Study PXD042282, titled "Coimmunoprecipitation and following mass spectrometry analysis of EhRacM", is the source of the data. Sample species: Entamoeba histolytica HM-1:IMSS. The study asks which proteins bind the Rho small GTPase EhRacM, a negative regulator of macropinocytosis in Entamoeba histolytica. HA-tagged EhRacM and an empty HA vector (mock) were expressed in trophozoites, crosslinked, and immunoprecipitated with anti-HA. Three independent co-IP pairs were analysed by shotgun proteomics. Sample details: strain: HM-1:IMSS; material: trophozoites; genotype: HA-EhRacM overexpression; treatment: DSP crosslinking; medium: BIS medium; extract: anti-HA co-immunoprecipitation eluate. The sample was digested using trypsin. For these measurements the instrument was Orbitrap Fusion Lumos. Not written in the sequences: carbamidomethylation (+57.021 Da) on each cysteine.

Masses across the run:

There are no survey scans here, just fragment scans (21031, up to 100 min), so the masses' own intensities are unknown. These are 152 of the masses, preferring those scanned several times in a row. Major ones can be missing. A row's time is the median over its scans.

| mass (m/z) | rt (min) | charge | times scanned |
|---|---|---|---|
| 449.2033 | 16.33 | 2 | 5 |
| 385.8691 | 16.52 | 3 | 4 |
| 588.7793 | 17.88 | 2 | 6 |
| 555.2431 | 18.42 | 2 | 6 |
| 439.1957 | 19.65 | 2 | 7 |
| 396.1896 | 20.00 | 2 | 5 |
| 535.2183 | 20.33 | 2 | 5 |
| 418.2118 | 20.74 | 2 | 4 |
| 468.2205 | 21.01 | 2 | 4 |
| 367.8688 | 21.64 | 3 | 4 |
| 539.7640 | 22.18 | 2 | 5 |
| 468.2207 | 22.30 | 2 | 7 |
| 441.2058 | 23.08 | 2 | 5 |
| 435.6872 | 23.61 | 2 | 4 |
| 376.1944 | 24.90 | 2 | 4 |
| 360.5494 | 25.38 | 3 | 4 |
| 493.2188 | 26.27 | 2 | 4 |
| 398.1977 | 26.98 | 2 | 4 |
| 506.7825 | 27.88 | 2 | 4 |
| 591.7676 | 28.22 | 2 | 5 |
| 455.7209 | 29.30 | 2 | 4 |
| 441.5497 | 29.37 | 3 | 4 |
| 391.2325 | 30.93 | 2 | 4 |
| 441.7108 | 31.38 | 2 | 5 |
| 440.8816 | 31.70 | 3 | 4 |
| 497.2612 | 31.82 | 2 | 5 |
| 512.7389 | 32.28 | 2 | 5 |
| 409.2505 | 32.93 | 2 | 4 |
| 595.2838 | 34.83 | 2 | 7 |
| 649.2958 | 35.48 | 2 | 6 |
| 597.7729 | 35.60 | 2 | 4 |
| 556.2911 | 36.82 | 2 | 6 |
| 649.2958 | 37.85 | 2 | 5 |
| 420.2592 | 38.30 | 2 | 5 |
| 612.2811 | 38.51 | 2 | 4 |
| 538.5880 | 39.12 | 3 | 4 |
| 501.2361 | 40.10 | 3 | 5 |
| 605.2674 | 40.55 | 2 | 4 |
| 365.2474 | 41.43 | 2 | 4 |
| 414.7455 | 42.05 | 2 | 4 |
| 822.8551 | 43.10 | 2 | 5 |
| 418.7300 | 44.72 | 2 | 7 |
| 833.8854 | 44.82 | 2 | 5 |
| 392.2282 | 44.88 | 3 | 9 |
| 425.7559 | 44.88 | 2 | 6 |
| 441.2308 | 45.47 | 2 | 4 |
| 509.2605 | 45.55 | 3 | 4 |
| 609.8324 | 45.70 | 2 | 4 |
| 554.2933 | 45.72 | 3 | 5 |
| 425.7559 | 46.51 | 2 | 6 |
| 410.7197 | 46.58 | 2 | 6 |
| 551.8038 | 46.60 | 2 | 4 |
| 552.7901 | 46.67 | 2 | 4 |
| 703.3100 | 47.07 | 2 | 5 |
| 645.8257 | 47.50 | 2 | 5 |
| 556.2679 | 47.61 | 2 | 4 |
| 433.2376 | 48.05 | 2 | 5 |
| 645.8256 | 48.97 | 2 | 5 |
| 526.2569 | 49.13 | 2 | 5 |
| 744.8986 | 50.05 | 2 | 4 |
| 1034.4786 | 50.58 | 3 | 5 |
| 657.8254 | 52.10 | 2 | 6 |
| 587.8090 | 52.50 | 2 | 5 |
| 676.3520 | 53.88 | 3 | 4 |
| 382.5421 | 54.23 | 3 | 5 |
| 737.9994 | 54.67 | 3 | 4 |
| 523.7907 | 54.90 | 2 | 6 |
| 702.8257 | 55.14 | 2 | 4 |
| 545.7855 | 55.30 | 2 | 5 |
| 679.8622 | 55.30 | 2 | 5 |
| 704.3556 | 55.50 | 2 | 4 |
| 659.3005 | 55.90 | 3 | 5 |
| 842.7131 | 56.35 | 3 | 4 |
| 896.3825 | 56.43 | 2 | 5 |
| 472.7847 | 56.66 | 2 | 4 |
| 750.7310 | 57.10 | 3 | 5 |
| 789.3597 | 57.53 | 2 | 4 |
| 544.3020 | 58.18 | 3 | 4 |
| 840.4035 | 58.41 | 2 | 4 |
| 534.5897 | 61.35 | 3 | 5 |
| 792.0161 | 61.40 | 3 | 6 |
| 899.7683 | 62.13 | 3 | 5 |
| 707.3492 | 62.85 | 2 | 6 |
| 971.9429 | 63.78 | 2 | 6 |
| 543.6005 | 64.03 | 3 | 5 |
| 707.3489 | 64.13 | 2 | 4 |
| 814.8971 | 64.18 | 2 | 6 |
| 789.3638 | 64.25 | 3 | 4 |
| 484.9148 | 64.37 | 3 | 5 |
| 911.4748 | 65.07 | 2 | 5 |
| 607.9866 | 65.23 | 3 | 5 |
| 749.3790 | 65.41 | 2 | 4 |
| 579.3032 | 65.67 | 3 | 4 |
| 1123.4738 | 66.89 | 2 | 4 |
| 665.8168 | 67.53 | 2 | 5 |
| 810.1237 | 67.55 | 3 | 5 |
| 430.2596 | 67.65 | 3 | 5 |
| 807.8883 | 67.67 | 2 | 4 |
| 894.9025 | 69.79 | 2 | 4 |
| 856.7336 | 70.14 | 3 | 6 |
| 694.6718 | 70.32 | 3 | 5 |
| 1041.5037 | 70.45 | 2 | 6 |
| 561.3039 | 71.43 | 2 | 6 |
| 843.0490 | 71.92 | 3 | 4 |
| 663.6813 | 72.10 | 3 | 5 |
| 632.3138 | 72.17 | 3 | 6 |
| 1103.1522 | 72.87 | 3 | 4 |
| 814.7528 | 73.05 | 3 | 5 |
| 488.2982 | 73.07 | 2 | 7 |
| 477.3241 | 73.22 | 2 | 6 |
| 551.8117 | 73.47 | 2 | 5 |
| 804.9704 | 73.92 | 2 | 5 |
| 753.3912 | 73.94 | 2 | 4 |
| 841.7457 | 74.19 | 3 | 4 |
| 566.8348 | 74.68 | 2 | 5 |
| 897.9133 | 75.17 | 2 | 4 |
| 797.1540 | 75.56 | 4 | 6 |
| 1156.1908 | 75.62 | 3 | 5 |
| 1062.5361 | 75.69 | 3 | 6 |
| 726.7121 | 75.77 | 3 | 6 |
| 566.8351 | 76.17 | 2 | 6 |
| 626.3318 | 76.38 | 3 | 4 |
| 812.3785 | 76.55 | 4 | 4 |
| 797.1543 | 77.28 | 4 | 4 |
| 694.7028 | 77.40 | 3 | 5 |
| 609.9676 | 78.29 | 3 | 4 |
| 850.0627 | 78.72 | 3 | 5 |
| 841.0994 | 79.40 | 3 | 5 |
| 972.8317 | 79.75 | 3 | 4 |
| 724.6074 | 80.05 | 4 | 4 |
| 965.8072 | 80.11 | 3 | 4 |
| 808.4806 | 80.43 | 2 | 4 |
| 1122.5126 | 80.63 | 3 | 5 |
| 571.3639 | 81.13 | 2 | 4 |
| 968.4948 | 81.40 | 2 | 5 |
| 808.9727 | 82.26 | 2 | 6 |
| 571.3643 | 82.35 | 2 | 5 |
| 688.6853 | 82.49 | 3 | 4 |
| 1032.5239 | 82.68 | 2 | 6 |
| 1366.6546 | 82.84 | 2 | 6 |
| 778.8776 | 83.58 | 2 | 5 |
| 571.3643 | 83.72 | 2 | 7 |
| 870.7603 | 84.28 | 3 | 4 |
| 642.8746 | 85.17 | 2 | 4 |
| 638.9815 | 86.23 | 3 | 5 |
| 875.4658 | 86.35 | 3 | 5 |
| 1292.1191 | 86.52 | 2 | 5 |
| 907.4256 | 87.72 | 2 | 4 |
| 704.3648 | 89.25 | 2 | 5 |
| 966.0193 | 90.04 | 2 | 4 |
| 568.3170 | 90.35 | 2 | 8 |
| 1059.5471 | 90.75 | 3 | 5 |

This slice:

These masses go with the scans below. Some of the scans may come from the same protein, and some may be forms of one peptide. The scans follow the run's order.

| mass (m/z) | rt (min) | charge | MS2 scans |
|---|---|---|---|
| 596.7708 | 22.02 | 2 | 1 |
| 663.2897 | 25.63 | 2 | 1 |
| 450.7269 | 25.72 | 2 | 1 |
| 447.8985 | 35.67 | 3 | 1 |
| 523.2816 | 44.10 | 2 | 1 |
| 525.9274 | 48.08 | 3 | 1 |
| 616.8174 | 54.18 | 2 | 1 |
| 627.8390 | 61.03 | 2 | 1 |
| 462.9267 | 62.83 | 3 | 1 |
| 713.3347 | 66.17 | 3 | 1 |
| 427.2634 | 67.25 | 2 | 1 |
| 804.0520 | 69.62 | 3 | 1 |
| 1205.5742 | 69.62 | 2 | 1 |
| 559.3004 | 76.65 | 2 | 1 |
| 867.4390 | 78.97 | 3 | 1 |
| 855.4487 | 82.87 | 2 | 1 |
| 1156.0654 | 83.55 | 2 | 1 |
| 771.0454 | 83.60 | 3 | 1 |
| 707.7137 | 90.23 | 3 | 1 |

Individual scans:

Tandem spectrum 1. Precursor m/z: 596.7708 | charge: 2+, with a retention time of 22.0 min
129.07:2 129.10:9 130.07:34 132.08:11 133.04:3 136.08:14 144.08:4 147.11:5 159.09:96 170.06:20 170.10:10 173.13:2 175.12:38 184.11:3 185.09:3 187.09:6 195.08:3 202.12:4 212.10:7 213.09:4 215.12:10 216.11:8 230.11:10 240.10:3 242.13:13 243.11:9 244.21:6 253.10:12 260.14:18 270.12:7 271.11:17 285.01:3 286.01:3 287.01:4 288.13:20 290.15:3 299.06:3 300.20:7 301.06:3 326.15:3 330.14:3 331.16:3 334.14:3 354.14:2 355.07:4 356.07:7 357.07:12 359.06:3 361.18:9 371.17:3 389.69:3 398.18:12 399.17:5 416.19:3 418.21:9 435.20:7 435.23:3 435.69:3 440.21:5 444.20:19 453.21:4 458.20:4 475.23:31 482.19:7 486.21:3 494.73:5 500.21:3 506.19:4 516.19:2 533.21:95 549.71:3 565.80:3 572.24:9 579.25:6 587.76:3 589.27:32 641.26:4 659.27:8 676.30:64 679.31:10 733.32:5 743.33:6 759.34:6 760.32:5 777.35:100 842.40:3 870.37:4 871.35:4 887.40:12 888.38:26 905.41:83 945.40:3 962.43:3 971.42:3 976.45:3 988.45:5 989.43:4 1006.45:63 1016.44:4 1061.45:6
Peaks accounted for: y1 +R = 175.12; y2 +D = 290.15; y3 +A = 361.18; y5 +GG = 475.23; y6 +N = 589.27; y7 +S = 676.30; y8 +T = 777.35; y9 +Q = 905.41; y9++ = 453.21; y10 +T = 1006.45; b2 +WT = 288.13; b3 +Q = 416.19; y5-NH3 = 458.20; y6-NH3 = 572.24; y7-NH3 = 659.27; y7-NH3++ = 330.14; y8-H2O = 759.34; y8-NH3 = 760.32; y9-H2O = 887.40; y9-NH3 = 888.38; y9-H2O++ = 444.20; y10-H2O = 988.45; y10-NH3 = 989.43; y10-H2O++ = 494.73; b2-H2O = 270.12; b3-H2O = 398.18; b3-NH3 = 399.17; b4-NH3 = 500.21; a2 = 260.14; p-H2O++ = 587.76; internal GA = 129.07; internal TQ-CO = 202.12; internal TQ-H2O = 212.10; internal TQ = 230.11; internal TQT = 331.16; imm W = 159.09
Top candidate: WTQTSNGGADR
Confidence: very strong

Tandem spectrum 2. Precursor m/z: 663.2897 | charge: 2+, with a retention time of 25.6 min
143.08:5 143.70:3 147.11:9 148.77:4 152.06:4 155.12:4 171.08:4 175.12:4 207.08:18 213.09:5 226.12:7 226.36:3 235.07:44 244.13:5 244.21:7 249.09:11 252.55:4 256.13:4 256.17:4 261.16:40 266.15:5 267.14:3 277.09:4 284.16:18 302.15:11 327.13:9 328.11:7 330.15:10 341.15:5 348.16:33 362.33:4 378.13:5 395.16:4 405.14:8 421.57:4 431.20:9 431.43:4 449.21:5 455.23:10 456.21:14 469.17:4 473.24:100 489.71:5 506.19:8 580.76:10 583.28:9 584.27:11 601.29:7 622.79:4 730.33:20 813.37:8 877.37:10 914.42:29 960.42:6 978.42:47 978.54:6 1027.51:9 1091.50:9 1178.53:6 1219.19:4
Peaks accounted for: y1 +K = 147.11; y2 +N = 261.16; y4 +PD = 473.24; y5 +Q = 601.29; y6 +E = 730.33; y7 +M(+15.99) = 877.37; y8 +T = 978.42; y8++ = 489.71; y9 +I = 1091.50; y10 +S = 1178.53; b2 +M(+15.99)S = 235.07; b3 +I = 348.16; b4 +T = 449.21; y2-NH3 = 244.13; y4-H2O = 455.23; y4-NH3 = 456.21; y5-H2O = 583.28; y5-NH3 = 584.27; y7-CH4SO = 813.37; y8-CH4SO = 914.42; y8-H2O = 960.42; y9-CH4SO = 1027.51; y10-H2O++ = 580.76; b2-CH4SO = 171.08; b3-CH4SO = 284.16; b3-H2O = 330.15; b4-H2O = 431.20; a2 = 207.08; internal PD = 213.09; internal QP = 226.12; internal TM(+15.99) = 249.09; internal M(+15.99)E = 277.09; internal PDN = 327.13; internal QPD = 341.15; internal TM(+15.99)E = 378.13; internal M(+15.99)EQ = 405.14; internal TM(+15.99)EQ = 506.19
Top candidate: M(+15.99)SITM(+15.99)EQPDNK
Confidence: very strong

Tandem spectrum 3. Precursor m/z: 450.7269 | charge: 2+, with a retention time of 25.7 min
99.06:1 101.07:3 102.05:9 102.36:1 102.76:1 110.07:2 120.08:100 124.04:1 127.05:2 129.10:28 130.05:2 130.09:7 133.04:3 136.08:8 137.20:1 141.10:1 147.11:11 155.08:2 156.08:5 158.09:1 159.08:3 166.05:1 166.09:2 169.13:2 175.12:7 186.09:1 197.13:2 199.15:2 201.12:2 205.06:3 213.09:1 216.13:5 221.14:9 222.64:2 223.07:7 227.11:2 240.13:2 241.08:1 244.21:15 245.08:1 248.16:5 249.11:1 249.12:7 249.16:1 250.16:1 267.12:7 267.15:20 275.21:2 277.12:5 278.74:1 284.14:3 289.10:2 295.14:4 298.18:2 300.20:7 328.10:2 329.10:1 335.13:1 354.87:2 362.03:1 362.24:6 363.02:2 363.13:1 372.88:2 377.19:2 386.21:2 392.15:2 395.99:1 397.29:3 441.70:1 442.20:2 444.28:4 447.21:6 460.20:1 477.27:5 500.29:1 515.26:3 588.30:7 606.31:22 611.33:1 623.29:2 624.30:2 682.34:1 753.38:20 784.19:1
Peaks accounted for: y1 +K = 147.11; y2 +K = 275.21; y3 +S = 362.24; y4 +D = 477.27; y5 +E = 606.31; y6 +F = 753.38; y6++ = 377.19; b2 +FF = 295.14; y1-H2O = 129.10; y1-NH3 = 130.09; y5-H2O = 588.30; a2 = 267.15; internal SK = 216.13; internal ED = 245.08; internal FE-CO = 249.12; internal FE = 277.12; internal FED = 392.15; internal EDSK = 460.20; imm E = 102.05; imm F = 120.08
Top candidate: FFEDSKK
Confidence: very strong

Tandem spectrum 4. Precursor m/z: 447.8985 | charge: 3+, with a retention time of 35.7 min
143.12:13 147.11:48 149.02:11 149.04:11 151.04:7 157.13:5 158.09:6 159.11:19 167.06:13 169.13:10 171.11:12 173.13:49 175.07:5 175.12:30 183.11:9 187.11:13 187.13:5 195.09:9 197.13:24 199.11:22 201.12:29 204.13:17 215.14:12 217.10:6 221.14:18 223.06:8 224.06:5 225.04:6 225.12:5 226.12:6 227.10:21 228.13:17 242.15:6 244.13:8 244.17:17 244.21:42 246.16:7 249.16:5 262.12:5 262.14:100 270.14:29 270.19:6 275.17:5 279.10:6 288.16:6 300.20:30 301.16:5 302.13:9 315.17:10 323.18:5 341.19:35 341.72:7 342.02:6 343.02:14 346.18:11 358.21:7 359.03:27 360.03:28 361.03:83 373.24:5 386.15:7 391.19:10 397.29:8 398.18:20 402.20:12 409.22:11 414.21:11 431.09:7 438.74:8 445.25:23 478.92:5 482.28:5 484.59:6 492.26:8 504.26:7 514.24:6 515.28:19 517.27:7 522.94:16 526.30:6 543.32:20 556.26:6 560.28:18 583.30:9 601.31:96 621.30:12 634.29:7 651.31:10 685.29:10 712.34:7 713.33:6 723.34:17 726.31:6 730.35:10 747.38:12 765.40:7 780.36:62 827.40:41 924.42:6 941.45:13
Peaks accounted for: y1 +K = 147.11; y2 +G = 204.13; y3 +H = 341.19; y4 +Y = 504.26; y5 +P = 601.31; y5++ = 301.16; y6 +E = 730.35; y7 +P = 827.40; y7++ = 414.21; y8 +N = 941.45; b2 +IS = 201.12; b3 +S = 288.16; b5 +IN = 515.28; y2-NH3 = 187.11; y3-H2O = 323.18; y6-H2O = 712.34; y6-NH3 = 713.33; y8-NH3 = 924.42; b2-H2O = 183.11; b3-H2O = 270.14; a2 = 173.13; internal SIN = 315.17; internal PYH = 398.18; internal SSIN = 402.20
Top candidate: ISSINPEPYHGK
Confidence: very strong
Likely interfering peptide: IGYDVGNR, charge 2, m/z 447.23; its peaks: b2 = 171.11; y1 = 175.12; y3 = 346.18; y4 = 445.25; y5 = 560.28; y6 = 723.34; y7 = 780.36

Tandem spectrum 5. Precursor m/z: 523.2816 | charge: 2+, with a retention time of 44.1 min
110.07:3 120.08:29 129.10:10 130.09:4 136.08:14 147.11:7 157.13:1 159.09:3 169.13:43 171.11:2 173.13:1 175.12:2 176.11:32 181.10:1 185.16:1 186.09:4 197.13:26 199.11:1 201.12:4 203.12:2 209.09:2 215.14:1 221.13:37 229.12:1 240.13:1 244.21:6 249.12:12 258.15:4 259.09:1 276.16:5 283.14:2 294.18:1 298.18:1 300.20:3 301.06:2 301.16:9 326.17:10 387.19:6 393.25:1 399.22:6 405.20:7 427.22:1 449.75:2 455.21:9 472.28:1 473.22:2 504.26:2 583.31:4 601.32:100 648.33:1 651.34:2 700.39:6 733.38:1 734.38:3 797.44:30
Peaks accounted for: y1 +K = 147.11; y2 +E = 276.16; y3 +E = 405.20; y4 +V = 504.26; y5 +P = 601.32; y5++ = 301.16; y6 +V = 700.39; y7 +P = 797.44; y7++ = 399.22; y8++ +T = 449.75; b2 +FT = 249.12; y1-H2O = 129.10; y1-NH3 = 130.09; y2-H2O = 258.15; y3-H2O = 387.19; y5-H2O = 583.31; a2 = 221.13; internal PV-CO = 169.13; internal TP-CO = 171.11; internal TP-H2O = 181.10; internal PV = 197.13; internal TP = 199.11; internal VE-CO = 201.12; internal VE = 229.12; internal EE = 259.09; internal PVP = 294.18; internal TPV = 298.18; internal PVE = 326.17; internal PVPV = 393.25; internal PVEE = 455.21; internal PVPVEE = 651.34; imm F = 120.08
Top candidate: FTPVPVEEK
Confidence: very strong

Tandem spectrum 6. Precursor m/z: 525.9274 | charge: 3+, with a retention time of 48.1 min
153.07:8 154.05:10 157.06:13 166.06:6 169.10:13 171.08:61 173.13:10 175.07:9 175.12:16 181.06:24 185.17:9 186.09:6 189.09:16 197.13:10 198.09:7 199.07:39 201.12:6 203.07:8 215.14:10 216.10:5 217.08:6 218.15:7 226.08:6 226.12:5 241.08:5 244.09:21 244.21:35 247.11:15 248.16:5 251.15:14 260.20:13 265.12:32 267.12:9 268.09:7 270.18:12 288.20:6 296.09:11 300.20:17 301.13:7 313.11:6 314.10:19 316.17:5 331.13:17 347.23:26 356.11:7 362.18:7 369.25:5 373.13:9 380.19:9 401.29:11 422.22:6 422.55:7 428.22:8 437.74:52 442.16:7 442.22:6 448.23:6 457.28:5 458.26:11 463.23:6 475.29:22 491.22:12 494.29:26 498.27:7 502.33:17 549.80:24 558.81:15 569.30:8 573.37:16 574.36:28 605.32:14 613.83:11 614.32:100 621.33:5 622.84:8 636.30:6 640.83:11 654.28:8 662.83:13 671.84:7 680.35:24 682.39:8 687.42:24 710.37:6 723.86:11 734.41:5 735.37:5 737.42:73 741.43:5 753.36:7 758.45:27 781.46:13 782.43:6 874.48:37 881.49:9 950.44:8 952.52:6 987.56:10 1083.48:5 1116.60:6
Peaks accounted for: y2 +IK = 260.20; y3 +S = 347.23; y4 +Q = 475.29; y5 +V = 574.36; y6 +Y = 737.42; y7 +H = 874.48; y7++ = 437.74; y8 +L = 987.56; y8++ = 494.29; y9 +E = 1116.60; y9++ = 558.81; y10++ +Q = 622.84; y11++ +D = 680.35; y12++ +S = 723.86; b2 +ES = 217.08; y4-H2O = 457.28; y4-NH3 = 458.26; y9-H2O++ = 549.80; y10-H2O++ = 613.83; y10-NH3++ = 614.32; y11-NH3++ = 671.84; b2-H2O = 199.07; b3-H2O = 314.10; b4-H2O = 442.16; b9-H2O = 1083.48; a2 = 189.09; internal SI-CO = 173.13; internal SD-CO = 175.07; internal QS-H2O = 198.09; internal SI = 201.12; internal SD = 203.07; internal QS = 216.10; internal DQ = 244.09; internal LH = 251.15; internal HY = 301.13; internal SDQ-H2O = 313.11; internal SDQ = 331.13; internal ELH-H2O = 362.18; internal DQE = 373.13; internal ELH = 380.19
Top candidate: ESDQELHYVQSIK
Confidence: very strong
Likely interfering peptide: EYANATLLR, charge 2, m/z 525.78; its peaks: y1 = 175.12; y2 = 288.20; y3 = 401.29; y4 = 502.33; y5 = 573.37; y6 = 687.42; y7 = 758.45

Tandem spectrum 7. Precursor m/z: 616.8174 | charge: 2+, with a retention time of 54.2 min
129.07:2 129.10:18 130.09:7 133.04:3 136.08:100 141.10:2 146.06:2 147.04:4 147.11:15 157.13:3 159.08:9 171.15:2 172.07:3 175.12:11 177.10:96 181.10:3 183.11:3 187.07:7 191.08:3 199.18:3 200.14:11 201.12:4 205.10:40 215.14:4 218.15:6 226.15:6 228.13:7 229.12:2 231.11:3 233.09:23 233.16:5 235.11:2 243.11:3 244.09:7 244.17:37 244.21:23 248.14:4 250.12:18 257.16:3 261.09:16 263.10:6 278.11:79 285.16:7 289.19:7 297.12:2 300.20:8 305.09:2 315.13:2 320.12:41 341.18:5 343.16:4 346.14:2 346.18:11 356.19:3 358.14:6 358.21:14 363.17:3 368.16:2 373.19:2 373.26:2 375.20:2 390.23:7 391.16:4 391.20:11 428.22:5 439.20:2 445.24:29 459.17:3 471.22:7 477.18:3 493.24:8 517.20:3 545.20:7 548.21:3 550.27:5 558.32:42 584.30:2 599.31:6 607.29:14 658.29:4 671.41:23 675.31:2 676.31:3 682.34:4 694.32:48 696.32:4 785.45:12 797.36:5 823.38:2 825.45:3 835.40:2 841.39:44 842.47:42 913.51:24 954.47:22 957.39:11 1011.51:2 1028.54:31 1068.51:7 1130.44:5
Peaks accounted for: y1 +K = 147.11; y2 +P = 244.17; y3 +N = 358.21; y4 +S = 445.24; y5 +I = 558.32; y6 +I = 671.41; y7 +N = 785.45; y8 +G = 842.47; y9 +A = 913.51; y10 +D = 1028.54; b2 +GF = 205.10; b3 +D = 320.12; b4 +A = 391.16; b7 +GNI = 675.31; y1-H2O = 129.10; y1-NH3 = 130.09; y2-H2O = 226.15; y3-NH3 = 341.18; y4-NH3 = 428.22; y8-NH3 = 825.45; y10-NH3 = 1011.51; b6-NH3 = 545.20; b7-NH3 = 658.29; b11-H2O = 1068.51; a2 = 177.10; a4 = 363.17; internal AG = 129.07; internal DA-CO = 159.08; internal GN = 172.07; internal IS-H2O = 183.11; internal DA = 187.07; internal NI-CO = 200.14; internal IS = 201.12; internal NI = 228.13; internal FD-CO = 235.11; internal AGN = 243.11; internal DAG = 244.09; internal FD = 263.10; internal GNI = 285.16; internal AGNI = 356.19; internal DAGN = 358.14
Top candidate: GFDAGNIISNPK
Confidence: very strong
Likely interfering peptide: YNLFSGCTAAK, charge 2, m/z 616.29; its peaks: y2 = 218.15; b2 = 278.11; y3 = 289.19; y4 = 390.23; b3 = 391.20; y5 = 550.27; y6 = 607.29; y7 = 694.32; y8 = 841.39; y9 = 954.47

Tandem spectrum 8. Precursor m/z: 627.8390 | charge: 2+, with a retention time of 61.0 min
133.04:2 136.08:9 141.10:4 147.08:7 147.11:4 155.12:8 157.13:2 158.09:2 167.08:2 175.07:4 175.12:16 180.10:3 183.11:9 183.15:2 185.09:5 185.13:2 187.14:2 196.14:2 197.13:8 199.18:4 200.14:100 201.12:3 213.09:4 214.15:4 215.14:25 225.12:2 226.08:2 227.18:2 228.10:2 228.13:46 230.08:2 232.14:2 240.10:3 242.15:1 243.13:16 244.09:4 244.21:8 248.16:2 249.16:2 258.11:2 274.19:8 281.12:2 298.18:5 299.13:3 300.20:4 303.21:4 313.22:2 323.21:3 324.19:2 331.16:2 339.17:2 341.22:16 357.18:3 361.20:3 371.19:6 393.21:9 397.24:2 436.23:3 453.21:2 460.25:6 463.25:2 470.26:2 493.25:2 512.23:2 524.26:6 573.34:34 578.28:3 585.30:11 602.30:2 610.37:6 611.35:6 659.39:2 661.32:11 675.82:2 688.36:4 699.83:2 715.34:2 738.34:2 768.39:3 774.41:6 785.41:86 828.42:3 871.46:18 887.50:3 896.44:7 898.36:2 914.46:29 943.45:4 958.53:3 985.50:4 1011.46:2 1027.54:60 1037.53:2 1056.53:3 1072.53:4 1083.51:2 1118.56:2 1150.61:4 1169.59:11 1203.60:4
Peaks accounted for: y1 +R = 175.12; y2 +V = 274.19; y4 +GE = 460.25; y5 +I = 573.34; y6 +D = 688.36; y7 +P = 785.41; y7++ = 393.21; y8 +E = 914.46; y9 +L = 1027.54; b2 +NI = 228.13; b3 +L = 341.22; b4 +E = 470.26; y1-NH3 = 158.09; y7-NH3 = 768.39; y8-H2O = 896.44; b3-H2O = 323.21; b3-NH3 = 324.19; a2 = 200.14; a3 = 313.22; internal PD-CO = 185.09; internal IL-CO = 199.18; internal PD = 213.09; internal IL = 227.18; internal PDIGE = 512.23
Top candidate: NILEPDIGEVR
Confidence: very strong
Likely interfering peptide: LEQINDPSNPIHYWR, charge 3, m/z 627.98; its peaks: b2 = 243.13; y2 = 361.20; b3 = 371.19; y3 = 524.26; y4 = 661.32; y5 = 774.41; y6 = 871.46; y7 = 985.50; y8 = 1072.53; y9 = 1169.59

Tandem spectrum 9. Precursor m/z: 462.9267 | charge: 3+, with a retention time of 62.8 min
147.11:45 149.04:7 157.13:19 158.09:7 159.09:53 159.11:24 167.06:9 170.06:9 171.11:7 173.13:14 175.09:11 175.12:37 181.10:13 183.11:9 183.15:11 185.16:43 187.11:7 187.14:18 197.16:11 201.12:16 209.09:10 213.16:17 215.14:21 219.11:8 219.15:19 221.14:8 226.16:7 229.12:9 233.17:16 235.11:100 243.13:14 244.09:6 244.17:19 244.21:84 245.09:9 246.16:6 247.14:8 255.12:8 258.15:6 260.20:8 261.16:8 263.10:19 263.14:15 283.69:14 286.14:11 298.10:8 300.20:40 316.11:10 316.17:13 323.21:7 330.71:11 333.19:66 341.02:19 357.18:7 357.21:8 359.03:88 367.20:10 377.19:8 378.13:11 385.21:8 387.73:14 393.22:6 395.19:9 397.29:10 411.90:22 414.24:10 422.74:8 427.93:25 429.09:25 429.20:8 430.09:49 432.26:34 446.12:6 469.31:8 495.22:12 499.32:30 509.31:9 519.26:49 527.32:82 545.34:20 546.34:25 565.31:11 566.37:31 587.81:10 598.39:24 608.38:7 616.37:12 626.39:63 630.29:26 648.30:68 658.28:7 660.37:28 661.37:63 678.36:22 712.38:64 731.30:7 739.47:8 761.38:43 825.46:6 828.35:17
Peaks accounted for: y1 +K = 147.11; y2 +W = 333.19; y4 +GE = 519.26; y5 +E = 648.30; y6 +L = 761.38; b3 +KLD = 357.21; b4 +G = 414.24; b5 +I = 527.32; b6 +V = 626.39; b7 +L = 739.47; y2-NH3 = 316.17; y5-H2O = 630.29; b5-H2O = 509.31; b6-H2O = 608.38; a5 = 499.32; a6 = 598.39; internal LDG = 286.14; internal EGE-H2O = 298.10; internal EGE = 316.11; internal DGIV = 385.21; internal LEGE = 429.20; imm W = 159.09
Top candidate: KLDGIVLEGEWK
Confidence: very strong

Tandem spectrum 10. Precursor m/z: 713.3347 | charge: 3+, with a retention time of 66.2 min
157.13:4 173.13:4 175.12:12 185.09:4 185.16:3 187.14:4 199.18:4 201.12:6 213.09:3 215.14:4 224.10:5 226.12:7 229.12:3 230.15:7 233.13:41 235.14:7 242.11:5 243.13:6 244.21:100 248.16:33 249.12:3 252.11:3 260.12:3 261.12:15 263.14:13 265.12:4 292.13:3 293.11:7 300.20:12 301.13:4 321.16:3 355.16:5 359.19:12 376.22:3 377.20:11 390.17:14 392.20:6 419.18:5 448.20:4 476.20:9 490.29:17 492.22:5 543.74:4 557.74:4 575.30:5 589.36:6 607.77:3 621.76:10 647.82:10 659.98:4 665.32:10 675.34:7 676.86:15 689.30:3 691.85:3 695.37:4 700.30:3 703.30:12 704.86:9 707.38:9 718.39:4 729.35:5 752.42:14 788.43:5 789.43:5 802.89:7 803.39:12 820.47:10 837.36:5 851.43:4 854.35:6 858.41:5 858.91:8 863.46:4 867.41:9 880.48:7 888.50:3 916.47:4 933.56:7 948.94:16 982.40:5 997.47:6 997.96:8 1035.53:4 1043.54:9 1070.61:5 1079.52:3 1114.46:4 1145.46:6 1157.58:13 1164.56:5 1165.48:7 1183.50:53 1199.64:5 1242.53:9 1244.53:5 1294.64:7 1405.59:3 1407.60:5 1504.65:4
Peaks accounted for: y2 +TK = 248.16; y3 +E = 377.20; y4 +I = 490.29; y5 +V = 589.36; y6 +Y = 752.42; y7 +Q = 880.48; y8 +Y = 1043.54; y9 +N = 1157.58; y10 +H = 1294.64; y10++ = 647.82; y11++ +Y = 729.35; y12++ +F = 802.89; y13++ +E = 867.41; y14++ +Y = 948.94; y15++ +P = 997.47; y15+++ = 665.32; b3 +GSP = 242.11; y2-H2O = 230.15; y3-H2O = 359.19; y7-NH3 = 863.46; y13-H2O++ = 858.41; y13-NH3++ = 858.91; b3-H2O = 224.10; internal YVI = 376.22; internal PYE = 390.17; internal FYH = 448.20; internal PYEFY = 700.30; internal PYEFYH = 837.36; y12++ M+1 = 803.39
Top candidate: GSPYEFYHNYQYVIETK
Confidence: very strong

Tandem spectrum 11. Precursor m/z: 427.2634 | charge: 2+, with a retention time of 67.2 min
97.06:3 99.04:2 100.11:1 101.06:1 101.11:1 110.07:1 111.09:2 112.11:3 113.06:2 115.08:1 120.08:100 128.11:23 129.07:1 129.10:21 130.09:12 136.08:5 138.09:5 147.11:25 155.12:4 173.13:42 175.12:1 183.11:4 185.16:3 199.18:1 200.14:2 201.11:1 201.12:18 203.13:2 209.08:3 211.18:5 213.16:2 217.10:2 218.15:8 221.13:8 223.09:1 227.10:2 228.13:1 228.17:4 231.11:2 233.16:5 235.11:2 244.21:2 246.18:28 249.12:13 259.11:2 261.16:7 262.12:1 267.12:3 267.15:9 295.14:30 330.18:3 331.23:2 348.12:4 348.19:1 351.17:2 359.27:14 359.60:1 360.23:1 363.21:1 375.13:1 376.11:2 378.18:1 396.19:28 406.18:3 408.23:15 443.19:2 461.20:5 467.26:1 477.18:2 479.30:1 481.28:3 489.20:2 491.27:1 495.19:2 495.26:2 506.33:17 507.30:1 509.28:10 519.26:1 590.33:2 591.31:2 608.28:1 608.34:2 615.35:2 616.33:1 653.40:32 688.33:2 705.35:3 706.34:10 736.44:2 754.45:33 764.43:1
Peaks accounted for: y1 +K = 147.11; y2 +V = 246.18; y3 +I = 359.27; y4 +F = 506.33; y5 +F = 653.40; y6 +T = 754.45; b2 +VT = 201.12; b3 +F = 348.19; b4 +F = 495.26; b5 +I = 608.34; y1-H2O = 129.10; y1-NH3 = 130.09; y2-H2O = 228.17; y6-H2O = 736.44; b2-H2O = 183.11; b3-H2O = 330.18; b5-H2O = 590.33; a2 = 173.13; a4 = 467.26; internal IV-CO = 185.16; internal IV = 213.16; internal TF-CO = 221.13; internal TF-H2O = 231.11; internal FI-CO = 233.16; internal TF = 249.12; internal FI = 261.16; internal FF-CO = 267.15; internal FF = 295.14; internal FIV = 360.23; internal TFF-H2O = 378.18; internal TFF = 396.19; internal FFI = 408.23; internal FFIV = 507.30; internal TFFI = 509.28; imm K = 101.11; imm F = 120.08
Top candidate: VTFFIVK
Confidence: very strong

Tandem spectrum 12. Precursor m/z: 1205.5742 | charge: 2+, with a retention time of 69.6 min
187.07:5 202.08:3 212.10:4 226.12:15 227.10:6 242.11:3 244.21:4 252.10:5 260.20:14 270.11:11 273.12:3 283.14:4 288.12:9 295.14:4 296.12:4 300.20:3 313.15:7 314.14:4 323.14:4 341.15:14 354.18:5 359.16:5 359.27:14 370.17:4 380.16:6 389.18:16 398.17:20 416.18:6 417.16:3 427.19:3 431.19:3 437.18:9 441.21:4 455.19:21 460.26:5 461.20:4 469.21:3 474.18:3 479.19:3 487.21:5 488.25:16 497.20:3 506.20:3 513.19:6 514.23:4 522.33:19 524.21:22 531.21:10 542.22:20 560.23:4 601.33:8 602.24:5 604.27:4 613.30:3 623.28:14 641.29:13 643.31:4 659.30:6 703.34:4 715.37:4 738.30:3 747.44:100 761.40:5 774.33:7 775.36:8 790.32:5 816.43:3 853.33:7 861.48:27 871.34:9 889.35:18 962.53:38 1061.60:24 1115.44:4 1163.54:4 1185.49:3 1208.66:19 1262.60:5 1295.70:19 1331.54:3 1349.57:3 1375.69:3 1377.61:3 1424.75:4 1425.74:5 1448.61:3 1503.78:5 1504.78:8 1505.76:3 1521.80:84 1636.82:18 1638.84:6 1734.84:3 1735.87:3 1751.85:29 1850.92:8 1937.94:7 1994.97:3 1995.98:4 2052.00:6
Peaks accounted for: y2 +IK = 260.20; y3 +V = 359.27; y4 +Y = 522.33; y6 +PQ = 747.44; y7 +N = 861.48; y8 +T = 962.53; y9 +V = 1061.60; y10 +F = 1208.66; y11 +S = 1295.70; y12 +E = 1424.75; y13 +P = 1521.80; y13++ = 761.40; y14 +D = 1636.82; y15 +D = 1751.85; y16 +V = 1850.92; y17 +S = 1937.94; y18 +G = 1994.97; y19 +G = 2052.00; b2 +EG = 187.07; b3 +T = 288.12; b4 +A = 359.16; b5 +G = 416.18; b7 +GS = 560.23; b8 +V = 659.30; b9 +D = 774.33; b10 +D = 889.35; b12 +PE = 1115.44; b15 +SFV = 1448.61; y13-H2O = 1503.78; y13-NH3 = 1504.78; b3-H2O = 270.11; b4-H2O = 341.15; b5-H2O = 398.17; b6-H2O = 455.19; b7-H2O = 542.22; b8-H2O = 641.29; b10-H2O = 871.34; b14-H2O = 1331.54; internal GGS = 202.08; internal NP = 212.10; internal PQ = 226.12; internal PE = 227.10; internal AGGS = 273.12; internal TNP-H2O = 295.14; internal PES-H2O = 296.12; internal TNP = 313.15; internal PES = 314.14; internal PQY = 389.18; internal SVDD = 417.16; internal TNPQ = 441.21; internal PESF = 461.20; internal PQYV = 488.25; internal PQYVI = 601.33; y12 M+1 = 1425.74; y18 M+1 = 1995.98
Top candidate: EGTAGGSVDDPESFVTNPQYVIK
Confidence: very strong

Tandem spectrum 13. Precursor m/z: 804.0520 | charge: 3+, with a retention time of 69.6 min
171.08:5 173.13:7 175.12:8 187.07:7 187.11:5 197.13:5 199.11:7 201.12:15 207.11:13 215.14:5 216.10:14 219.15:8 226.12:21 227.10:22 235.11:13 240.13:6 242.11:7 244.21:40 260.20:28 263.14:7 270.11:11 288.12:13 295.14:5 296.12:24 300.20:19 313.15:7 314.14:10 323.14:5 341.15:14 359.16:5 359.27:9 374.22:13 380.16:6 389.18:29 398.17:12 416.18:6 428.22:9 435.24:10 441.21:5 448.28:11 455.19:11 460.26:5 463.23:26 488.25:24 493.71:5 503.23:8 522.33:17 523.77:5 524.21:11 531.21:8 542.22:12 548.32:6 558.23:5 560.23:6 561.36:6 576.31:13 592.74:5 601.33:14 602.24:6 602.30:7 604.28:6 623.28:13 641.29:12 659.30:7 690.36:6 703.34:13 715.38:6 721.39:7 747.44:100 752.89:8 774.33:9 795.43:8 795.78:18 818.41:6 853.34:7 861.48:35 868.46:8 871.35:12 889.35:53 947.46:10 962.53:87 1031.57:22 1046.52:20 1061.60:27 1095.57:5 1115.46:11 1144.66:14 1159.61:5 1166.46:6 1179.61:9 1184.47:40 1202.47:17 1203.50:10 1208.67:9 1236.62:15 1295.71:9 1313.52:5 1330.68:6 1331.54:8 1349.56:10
The same neutral mass as scan 12, at another charge and at about the same time. The peaks in common include that scan's y3, y4, y6, y7, y8, y9, y10 and y11.
Peaks accounted for: y2 +IK = 260.20; y3 +V = 359.27; y4 +Y = 522.33; y6 +PQ = 747.44; y6++ = 374.22; y7 +N = 861.48; y8 +T = 962.53; y9 +V = 1061.60; y10 +F = 1208.67; y11 +S = 1295.71; b2 +EG = 187.07; b3 +T = 288.12; b4 +A = 359.16; b5 +G = 416.18; b7 +GS = 560.23; b8 +V = 659.30; b9 +D = 774.33; b10 +D = 889.35; b12 +PE = 1115.46; b13 +S = 1202.47; b14 +F = 1349.56; y13-NH3++ = 752.89; b3-H2O = 270.11; b4-H2O = 341.15; b5-H2O = 398.17; b6-H2O = 455.19; b7-H2O = 542.22; b8-H2O = 641.29; b10-H2O = 871.35; b13-H2O = 1184.47; b14-H2O = 1331.54; internal VT-CO = 173.13; internal SV = 187.11; internal PE-CO = 199.11; internal VT = 201.12; internal SF-CO = 207.11; internal TN = 216.10; internal PQ = 226.12; internal PE = 227.10; internal SF = 235.11; internal YV = 263.14; internal TNP-H2O = 295.14; internal PES-H2O = 296.12; internal TNP = 313.15; internal PES = 314.14; internal PQY = 389.18; internal TNPQ = 441.21; internal PQYV = 488.25; internal NPQY = 503.23; internal PQYVI = 601.33
Top candidate: EGTAGGSVDDPESFVTNPQYVIK
Confidence: very strong

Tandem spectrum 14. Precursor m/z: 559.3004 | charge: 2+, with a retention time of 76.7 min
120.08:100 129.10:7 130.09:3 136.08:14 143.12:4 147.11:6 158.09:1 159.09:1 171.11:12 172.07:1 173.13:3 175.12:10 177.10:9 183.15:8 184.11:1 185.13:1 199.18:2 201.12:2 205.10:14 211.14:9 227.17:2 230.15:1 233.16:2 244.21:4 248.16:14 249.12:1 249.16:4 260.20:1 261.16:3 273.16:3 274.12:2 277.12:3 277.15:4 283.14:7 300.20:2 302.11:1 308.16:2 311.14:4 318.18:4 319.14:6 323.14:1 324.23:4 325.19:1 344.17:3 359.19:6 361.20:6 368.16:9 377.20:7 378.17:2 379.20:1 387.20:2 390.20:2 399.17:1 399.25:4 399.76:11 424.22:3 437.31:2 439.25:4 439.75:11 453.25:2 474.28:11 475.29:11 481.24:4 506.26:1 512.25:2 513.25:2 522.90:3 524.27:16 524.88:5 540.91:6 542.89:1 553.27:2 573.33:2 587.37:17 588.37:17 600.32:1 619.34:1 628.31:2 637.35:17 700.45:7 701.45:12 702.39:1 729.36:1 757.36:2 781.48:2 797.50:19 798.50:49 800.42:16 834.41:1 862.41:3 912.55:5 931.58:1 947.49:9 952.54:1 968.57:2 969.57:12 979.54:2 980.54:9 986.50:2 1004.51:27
Peaks accounted for: y1 +K = 147.11; y2 +T = 248.16; y3 +E = 377.20; y4 +F = 524.27; y5 +L = 637.35; y6 +Y = 800.42; y7 +F = 947.49; y8 +G = 1004.51; b2 +IG = 171.11; b3 +F = 318.18; b4 +Y = 481.24; y1-H2O = 129.10; y1-NH3 = 130.09; y2-H2O = 230.15; y3-H2O = 359.19; y4-H2O = 506.26; y5-H2O = 619.34; y8-H2O = 986.50; a2 = 143.12; a4 = 453.25; internal LF-CO = 233.16; internal FE-CO = 249.12; internal YL-CO = 249.16; internal LF = 261.16; internal FE = 277.12; internal YL = 277.15; internal FY-CO = 283.14; internal FY = 311.14; internal GFY = 368.16; internal FET = 378.17; internal LFE = 390.20; internal FYL = 424.22; internal YLFE = 553.27; imm F = 120.08; imm Y = 136.08
Top candidate: IGFYLFETK
Confidence: very strong
Likely interfering peptide: FGNPLIIWR, charge 2, m/z 558.32; its peaks: y1 = 175.12; b2 = 205.10; b3 = 319.14; y2 = 361.20; y3 = 474.28; y4 = 587.37; y5 = 700.45; y6 = 797.50; y8 = 968.57

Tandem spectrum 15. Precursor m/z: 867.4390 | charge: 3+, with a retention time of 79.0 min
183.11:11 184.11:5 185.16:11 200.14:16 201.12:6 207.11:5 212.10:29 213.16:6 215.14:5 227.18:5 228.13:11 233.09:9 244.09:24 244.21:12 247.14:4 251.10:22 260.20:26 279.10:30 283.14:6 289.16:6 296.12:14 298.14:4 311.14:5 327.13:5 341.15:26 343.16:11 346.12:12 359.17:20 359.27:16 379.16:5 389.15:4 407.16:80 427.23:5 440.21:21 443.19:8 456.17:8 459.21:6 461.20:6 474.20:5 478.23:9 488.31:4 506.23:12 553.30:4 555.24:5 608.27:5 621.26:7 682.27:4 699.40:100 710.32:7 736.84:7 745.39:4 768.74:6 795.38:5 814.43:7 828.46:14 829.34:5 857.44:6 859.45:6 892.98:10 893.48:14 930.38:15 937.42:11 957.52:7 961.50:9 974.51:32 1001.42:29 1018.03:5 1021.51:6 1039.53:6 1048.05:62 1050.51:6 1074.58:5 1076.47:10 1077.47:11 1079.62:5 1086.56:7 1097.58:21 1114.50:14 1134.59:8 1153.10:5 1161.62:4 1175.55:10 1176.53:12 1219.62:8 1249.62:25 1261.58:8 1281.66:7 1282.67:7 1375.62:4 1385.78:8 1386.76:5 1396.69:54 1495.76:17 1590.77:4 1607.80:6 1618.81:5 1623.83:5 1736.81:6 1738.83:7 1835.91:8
Peaks accounted for: y2 +IK = 260.20; y3 +V = 359.27; y4 +E = 488.31; y6 +PN = 699.40; y7 +D = 814.43; y8 +F = 961.50; y9 +L = 1074.58; y12 +PLT = 1385.78; y14++ +NR = 828.46; y15++ +E = 892.98; y16++ +Y = 974.51; y17++ +F = 1048.05; y18++ +V = 1097.58; y19++ +Q = 1161.62; b2 +YD = 279.10; b3 +Q = 407.16; b4 +V = 506.23; b9++ = 608.27; y17-NH3++ = 1039.53; y19-NH3++ = 1153.10; b3-H2O = 389.15; a2 = 251.10; a3 = 379.16; a4 = 478.23; internal DPN = 327.13; internal PNE = 341.15; internal DQV = 343.16; internal PNEV = 440.21; internal DPNE = 456.17; internal FDPN = 474.20; internal PNEVI = 553.30; y15++ M+1 = 893.48
Top candidate: YDQVFYENRPLTLFDPNEVIK
Confidence: very strong

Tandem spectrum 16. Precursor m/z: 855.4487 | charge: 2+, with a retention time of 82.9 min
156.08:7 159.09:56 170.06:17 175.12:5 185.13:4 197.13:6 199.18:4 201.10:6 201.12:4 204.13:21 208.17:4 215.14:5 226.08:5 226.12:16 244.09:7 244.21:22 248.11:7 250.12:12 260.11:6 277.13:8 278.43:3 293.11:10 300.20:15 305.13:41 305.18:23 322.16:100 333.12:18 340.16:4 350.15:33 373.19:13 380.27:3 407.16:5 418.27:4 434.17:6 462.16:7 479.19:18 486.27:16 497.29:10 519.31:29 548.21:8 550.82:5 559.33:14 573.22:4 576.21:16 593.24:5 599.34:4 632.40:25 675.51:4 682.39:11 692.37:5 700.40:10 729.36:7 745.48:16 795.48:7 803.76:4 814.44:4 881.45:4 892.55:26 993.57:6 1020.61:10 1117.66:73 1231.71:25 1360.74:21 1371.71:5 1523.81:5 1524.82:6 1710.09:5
Peaks accounted for: y2 +GK = 204.13; y3 +T = 305.18; y4 +L = 418.27; y5 +T = 519.31; y6 +L = 632.40; y7 +L = 745.48; y8 +F = 892.55; y9 +Q = 1020.61; y10 +P = 1117.66; y10++ = 559.33; y11 +N = 1231.71; y12 +E = 1360.74; y13 +Y = 1523.81; b2 +WY = 350.15; b3 +E = 479.19; b4 +N = 593.24; y10-NH3++ = 550.82; b4-NH3 = 576.21; a2 = 322.16; internal LT-H2O = 197.13; internal LT = 215.14; internal EN-H2O = 226.08; internal PQ = 226.12; internal EN = 244.09; internal YE = 293.11; internal NPQ = 340.16; internal PQF = 373.19; internal YEN = 407.16; internal PQFL = 486.27; internal PQFLLT = 700.40; imm W = 159.09; y13 M+1 = 1524.82
Top candidate: WYENPQFLLTLTGK
Confidence: very strong

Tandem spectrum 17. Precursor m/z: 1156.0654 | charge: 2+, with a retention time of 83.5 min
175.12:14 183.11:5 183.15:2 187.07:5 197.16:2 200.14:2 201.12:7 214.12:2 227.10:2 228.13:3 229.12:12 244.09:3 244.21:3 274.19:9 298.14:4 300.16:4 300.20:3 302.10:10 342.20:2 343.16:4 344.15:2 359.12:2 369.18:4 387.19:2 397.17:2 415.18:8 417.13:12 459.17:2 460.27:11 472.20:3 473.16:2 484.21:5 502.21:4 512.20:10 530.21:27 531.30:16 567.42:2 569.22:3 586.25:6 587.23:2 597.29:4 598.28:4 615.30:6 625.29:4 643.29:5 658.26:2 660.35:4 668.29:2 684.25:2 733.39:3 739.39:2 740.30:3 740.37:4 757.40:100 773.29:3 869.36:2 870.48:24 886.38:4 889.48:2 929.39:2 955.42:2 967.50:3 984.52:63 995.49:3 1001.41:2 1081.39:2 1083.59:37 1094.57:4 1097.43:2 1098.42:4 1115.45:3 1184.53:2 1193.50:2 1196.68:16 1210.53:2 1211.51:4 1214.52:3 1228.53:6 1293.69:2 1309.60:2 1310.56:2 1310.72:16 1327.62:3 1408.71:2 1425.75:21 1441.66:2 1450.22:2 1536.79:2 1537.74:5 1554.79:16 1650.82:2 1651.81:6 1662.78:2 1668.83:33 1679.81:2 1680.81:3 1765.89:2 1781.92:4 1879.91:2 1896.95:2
Peaks accounted for: y1 +R = 175.12; y2 +V = 274.19; y3 +W = 460.27; y4 +A = 531.30; y5 +E = 660.35; y6 +P = 757.40; y7 +L = 870.48; y8 +N = 984.52; y9 +V = 1083.59; y10 +L = 1196.68; y11 +N = 1310.72; y12 +D = 1425.75; y13 +E = 1554.79; y14 +N = 1668.83; y15 +I = 1781.92; y16 +D = 1896.95; b2 +LD = 229.12; b3 +A = 300.16; b4 +D = 415.18; b5 +D = 530.21; b6 +I = 643.29; b8 +NE = 886.38; b9 +D = 1001.41; b10 +N = 1115.45; b11 +L = 1228.53; y6-H2O = 739.39; y6-NH3 = 740.37; y8-NH3 = 967.50; y11-NH3 = 1293.69; y12-NH3 = 1408.71; y13-H2O = 1536.79; y14-H2O = 1650.82; y16-NH3 = 1879.91; b4-H2O = 397.17; b5-H2O = 512.20; b6-H2O = 625.29; b8-NH3 = 869.36; b10-H2O = 1097.43; b10-NH3 = 1098.42; b11-H2O = 1210.53; b11-NH3 = 1211.51; b12-H2O = 1309.60; a2 = 201.12; a4 = 387.19; a5 = 502.21; a6 = 615.30; internal DA = 187.07; internal IN-CO = 200.14; internal VN = 214.12; internal PE = 227.10; internal IN = 228.13; internal NE = 244.09; internal PEA = 298.14; internal DAD = 302.10; internal DIN = 343.16; internal DDI = 344.15; internal NED = 359.12; internal DADD = 417.13; internal DINE = 472.20; internal NEDN = 473.16
Top candidate: LDADDINEDNLVNLPEAWVR
Confidence: very strong

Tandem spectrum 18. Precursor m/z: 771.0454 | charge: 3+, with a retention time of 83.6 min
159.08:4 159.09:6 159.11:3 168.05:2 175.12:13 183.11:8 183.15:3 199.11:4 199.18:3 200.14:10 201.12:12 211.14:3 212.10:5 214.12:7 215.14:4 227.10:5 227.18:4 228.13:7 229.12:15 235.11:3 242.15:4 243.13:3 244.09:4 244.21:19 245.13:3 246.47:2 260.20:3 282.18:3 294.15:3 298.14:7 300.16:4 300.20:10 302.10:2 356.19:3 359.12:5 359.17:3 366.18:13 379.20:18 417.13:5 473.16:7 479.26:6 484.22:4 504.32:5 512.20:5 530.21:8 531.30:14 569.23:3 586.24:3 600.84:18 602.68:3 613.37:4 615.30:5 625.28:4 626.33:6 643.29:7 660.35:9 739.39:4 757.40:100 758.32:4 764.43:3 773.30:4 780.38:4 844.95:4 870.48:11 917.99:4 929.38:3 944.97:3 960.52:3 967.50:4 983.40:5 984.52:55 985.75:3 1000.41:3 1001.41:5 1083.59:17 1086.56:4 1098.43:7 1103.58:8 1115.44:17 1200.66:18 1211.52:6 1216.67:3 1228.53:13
The same neutral mass as scan 17, at another charge and at about the same time. Shared peaks include that scan's b11, y1, y4, y5, y6, y7, y8 and y9.
Peaks accounted for: y1 +R = 175.12; y4 +AWV = 531.30; y5 +E = 660.35; y6 +P = 757.40; y6++ = 379.20; y7 +L = 870.48; y8 +N = 984.52; y9 +V = 1083.59; b2 +LD = 229.12; b3 +A = 300.16; b5 +DD = 530.21; b6 +I = 643.29; b9 +NED = 1001.41; b10 +N = 1115.44; b11 +L = 1228.53; y6-H2O = 739.39; y8-NH3 = 967.50; b5-H2O = 512.20; b6-H2O = 625.28; b9-H2O = 983.40; b10-NH3 = 1098.43; b11-NH3 = 1211.52; a2 = 201.12; a6 = 615.30; internal LP-CO = 183.15; internal PE-CO = 199.11; internal IN-CO = 200.14; internal LP = 211.14; internal VN = 214.12; internal PE = 227.10; internal IN = 228.13; internal NE = 244.09; internal PEA = 298.14; internal DAD = 302.10; internal NED = 359.12; internal DADD = 417.13; internal NEDN = 473.16; internal PEAW = 484.22; imm W = 159.09
Top candidate: LDADDINEDNLVNLPEAWVR
Confidence: very strong

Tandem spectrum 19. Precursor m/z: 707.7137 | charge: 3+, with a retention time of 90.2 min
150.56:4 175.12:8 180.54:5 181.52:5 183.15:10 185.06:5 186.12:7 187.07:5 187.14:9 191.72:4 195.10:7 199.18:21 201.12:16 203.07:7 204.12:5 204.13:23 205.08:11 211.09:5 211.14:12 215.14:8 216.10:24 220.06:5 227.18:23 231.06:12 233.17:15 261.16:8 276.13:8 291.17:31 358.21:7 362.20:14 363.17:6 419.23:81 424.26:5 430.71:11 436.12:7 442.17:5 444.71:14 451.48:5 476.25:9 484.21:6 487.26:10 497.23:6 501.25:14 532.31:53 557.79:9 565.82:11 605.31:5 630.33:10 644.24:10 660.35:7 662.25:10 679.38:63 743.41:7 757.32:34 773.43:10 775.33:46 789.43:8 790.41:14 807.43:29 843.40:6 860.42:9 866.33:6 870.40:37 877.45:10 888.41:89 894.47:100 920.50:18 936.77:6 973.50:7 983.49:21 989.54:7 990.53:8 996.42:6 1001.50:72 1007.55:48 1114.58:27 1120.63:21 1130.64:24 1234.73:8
Peaks accounted for: y2 +GK = 204.13; y3 +S = 291.17; y4 +A = 362.20; y5 +G = 419.23; y6 +I = 532.31; y7 +F = 679.38; y8 +Q = 807.43; y9 +S = 894.47; y10 +L = 1007.55; y11 +L = 1120.63; b5 = 662.25; b6 +I = 775.33; b7 +I = 888.41; b7++ = 444.71; b8 +I = 1001.50; b8++ = 501.25; b9 +L = 1114.58; b9++ = 557.79; y2-H2O = 186.12; y8-H2O = 789.43; y8-NH3 = 790.41; y9-NH3 = 877.45; y10-H2O = 989.54; y10-NH3 = 990.53; b5-H2O = 644.24; b6-H2O = 757.32; b7-H2O = 870.40; b8-H2O = 983.49; a7 = 860.42; a8 = 973.50; internal II-CO = 199.18; internal LS = 201.12; internal SQ = 216.10; internal II = 227.18; internal FI-CO = 233.17; internal FI = 261.16; internal QF = 276.13; internal SQF = 363.17; internal LSQF = 476.25
Top candidate: EECKDIIILLSQFIGASGK
Confidence: very strong

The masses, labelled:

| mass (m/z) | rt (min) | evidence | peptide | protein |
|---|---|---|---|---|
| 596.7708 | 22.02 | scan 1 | WTQTSNGGADR | Calpain large subunit domain III containing protein (C4M9C0) |
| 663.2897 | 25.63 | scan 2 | M(+15.99)SITM(+15.99)EQPDNK | Calpain large subunit domain III containing protein (C4M9C0) |
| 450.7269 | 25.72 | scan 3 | FFEDSKK | Calpain large subunit domain III containing protein (C4M9C0) |
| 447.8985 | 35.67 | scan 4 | ISSINPEPYHGK | Calpain large subunit domain III containing protein (C4M9C0) |
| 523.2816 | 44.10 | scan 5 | FTPVPVEEK | Calpain large subunit domain III containing protein (C4M9C0) |
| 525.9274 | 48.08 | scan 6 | ESDQELHYVQSIK | Calpain large subunit domain III containing protein (C4M9C0) |
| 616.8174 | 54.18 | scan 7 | GFDAGNIISNPK | Calpain large subunit domain III containing protein (C4M9C0) |
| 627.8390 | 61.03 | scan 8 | NILEPDIGEVR | Calpain large subunit domain III containing protein (C4M9C0) |
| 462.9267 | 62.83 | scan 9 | KLDGIVLEGEWK | Calpain large subunit domain III containing protein (C4M9C0) |
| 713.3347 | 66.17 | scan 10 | GSPYEFYHNYQYVIETK | Calpain large subunit domain III containing protein (C4M9C0) |
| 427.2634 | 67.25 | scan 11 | VTFFIVK | Calpain large subunit domain III containing protein (C4M9C0) |
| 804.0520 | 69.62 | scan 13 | EGTAGGSVDDPESFVTNPQYVIK | Calpain large subunit domain III containing protein (C4M9C0) |
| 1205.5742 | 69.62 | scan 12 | EGTAGGSVDDPESFVTNPQYVIK | Calpain large subunit domain III containing protein (C4M9C0) |
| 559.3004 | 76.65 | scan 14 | IGFYLFETK | Calpain large subunit domain III containing protein (C4M9C0) |
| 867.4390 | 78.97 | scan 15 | YDQVFYENRPLTLFDPNEVIK | Calpain large subunit domain III containing protein (C4M9C0) |
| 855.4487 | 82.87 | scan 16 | WYENPQFLLTLTGK | Calpain large subunit domain III containing protein (C4M9C0) |
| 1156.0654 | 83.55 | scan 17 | LDADDINEDNLVNLPEAWVR | Calpain large subunit domain III containing protein (C4M9C0) |
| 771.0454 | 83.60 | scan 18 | LDADDINEDNLVNLPEAWVR | Calpain large subunit domain III containing protein (C4M9C0) |
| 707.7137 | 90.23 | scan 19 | EECKDIIILLSQFIGASGK | Calpain large subunit domain III containing protein (C4M9C0) |

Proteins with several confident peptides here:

- Scans 1, 2, 3, 4, 5, 6, 7, 8, 9, 10, 11, 12, 13, 14, 15, 16, 17, 18 and 19: 17 peptides of Calpain large subunit domain III containing protein (EHI_146330, C4M9C0). These scans cover residues 100-112, 116-126, 155-175, 177-202, 218-245, 280-291, 317-351, 356-366, 369-377, 460-482, 488-506 and 522-541 of its 591 residues.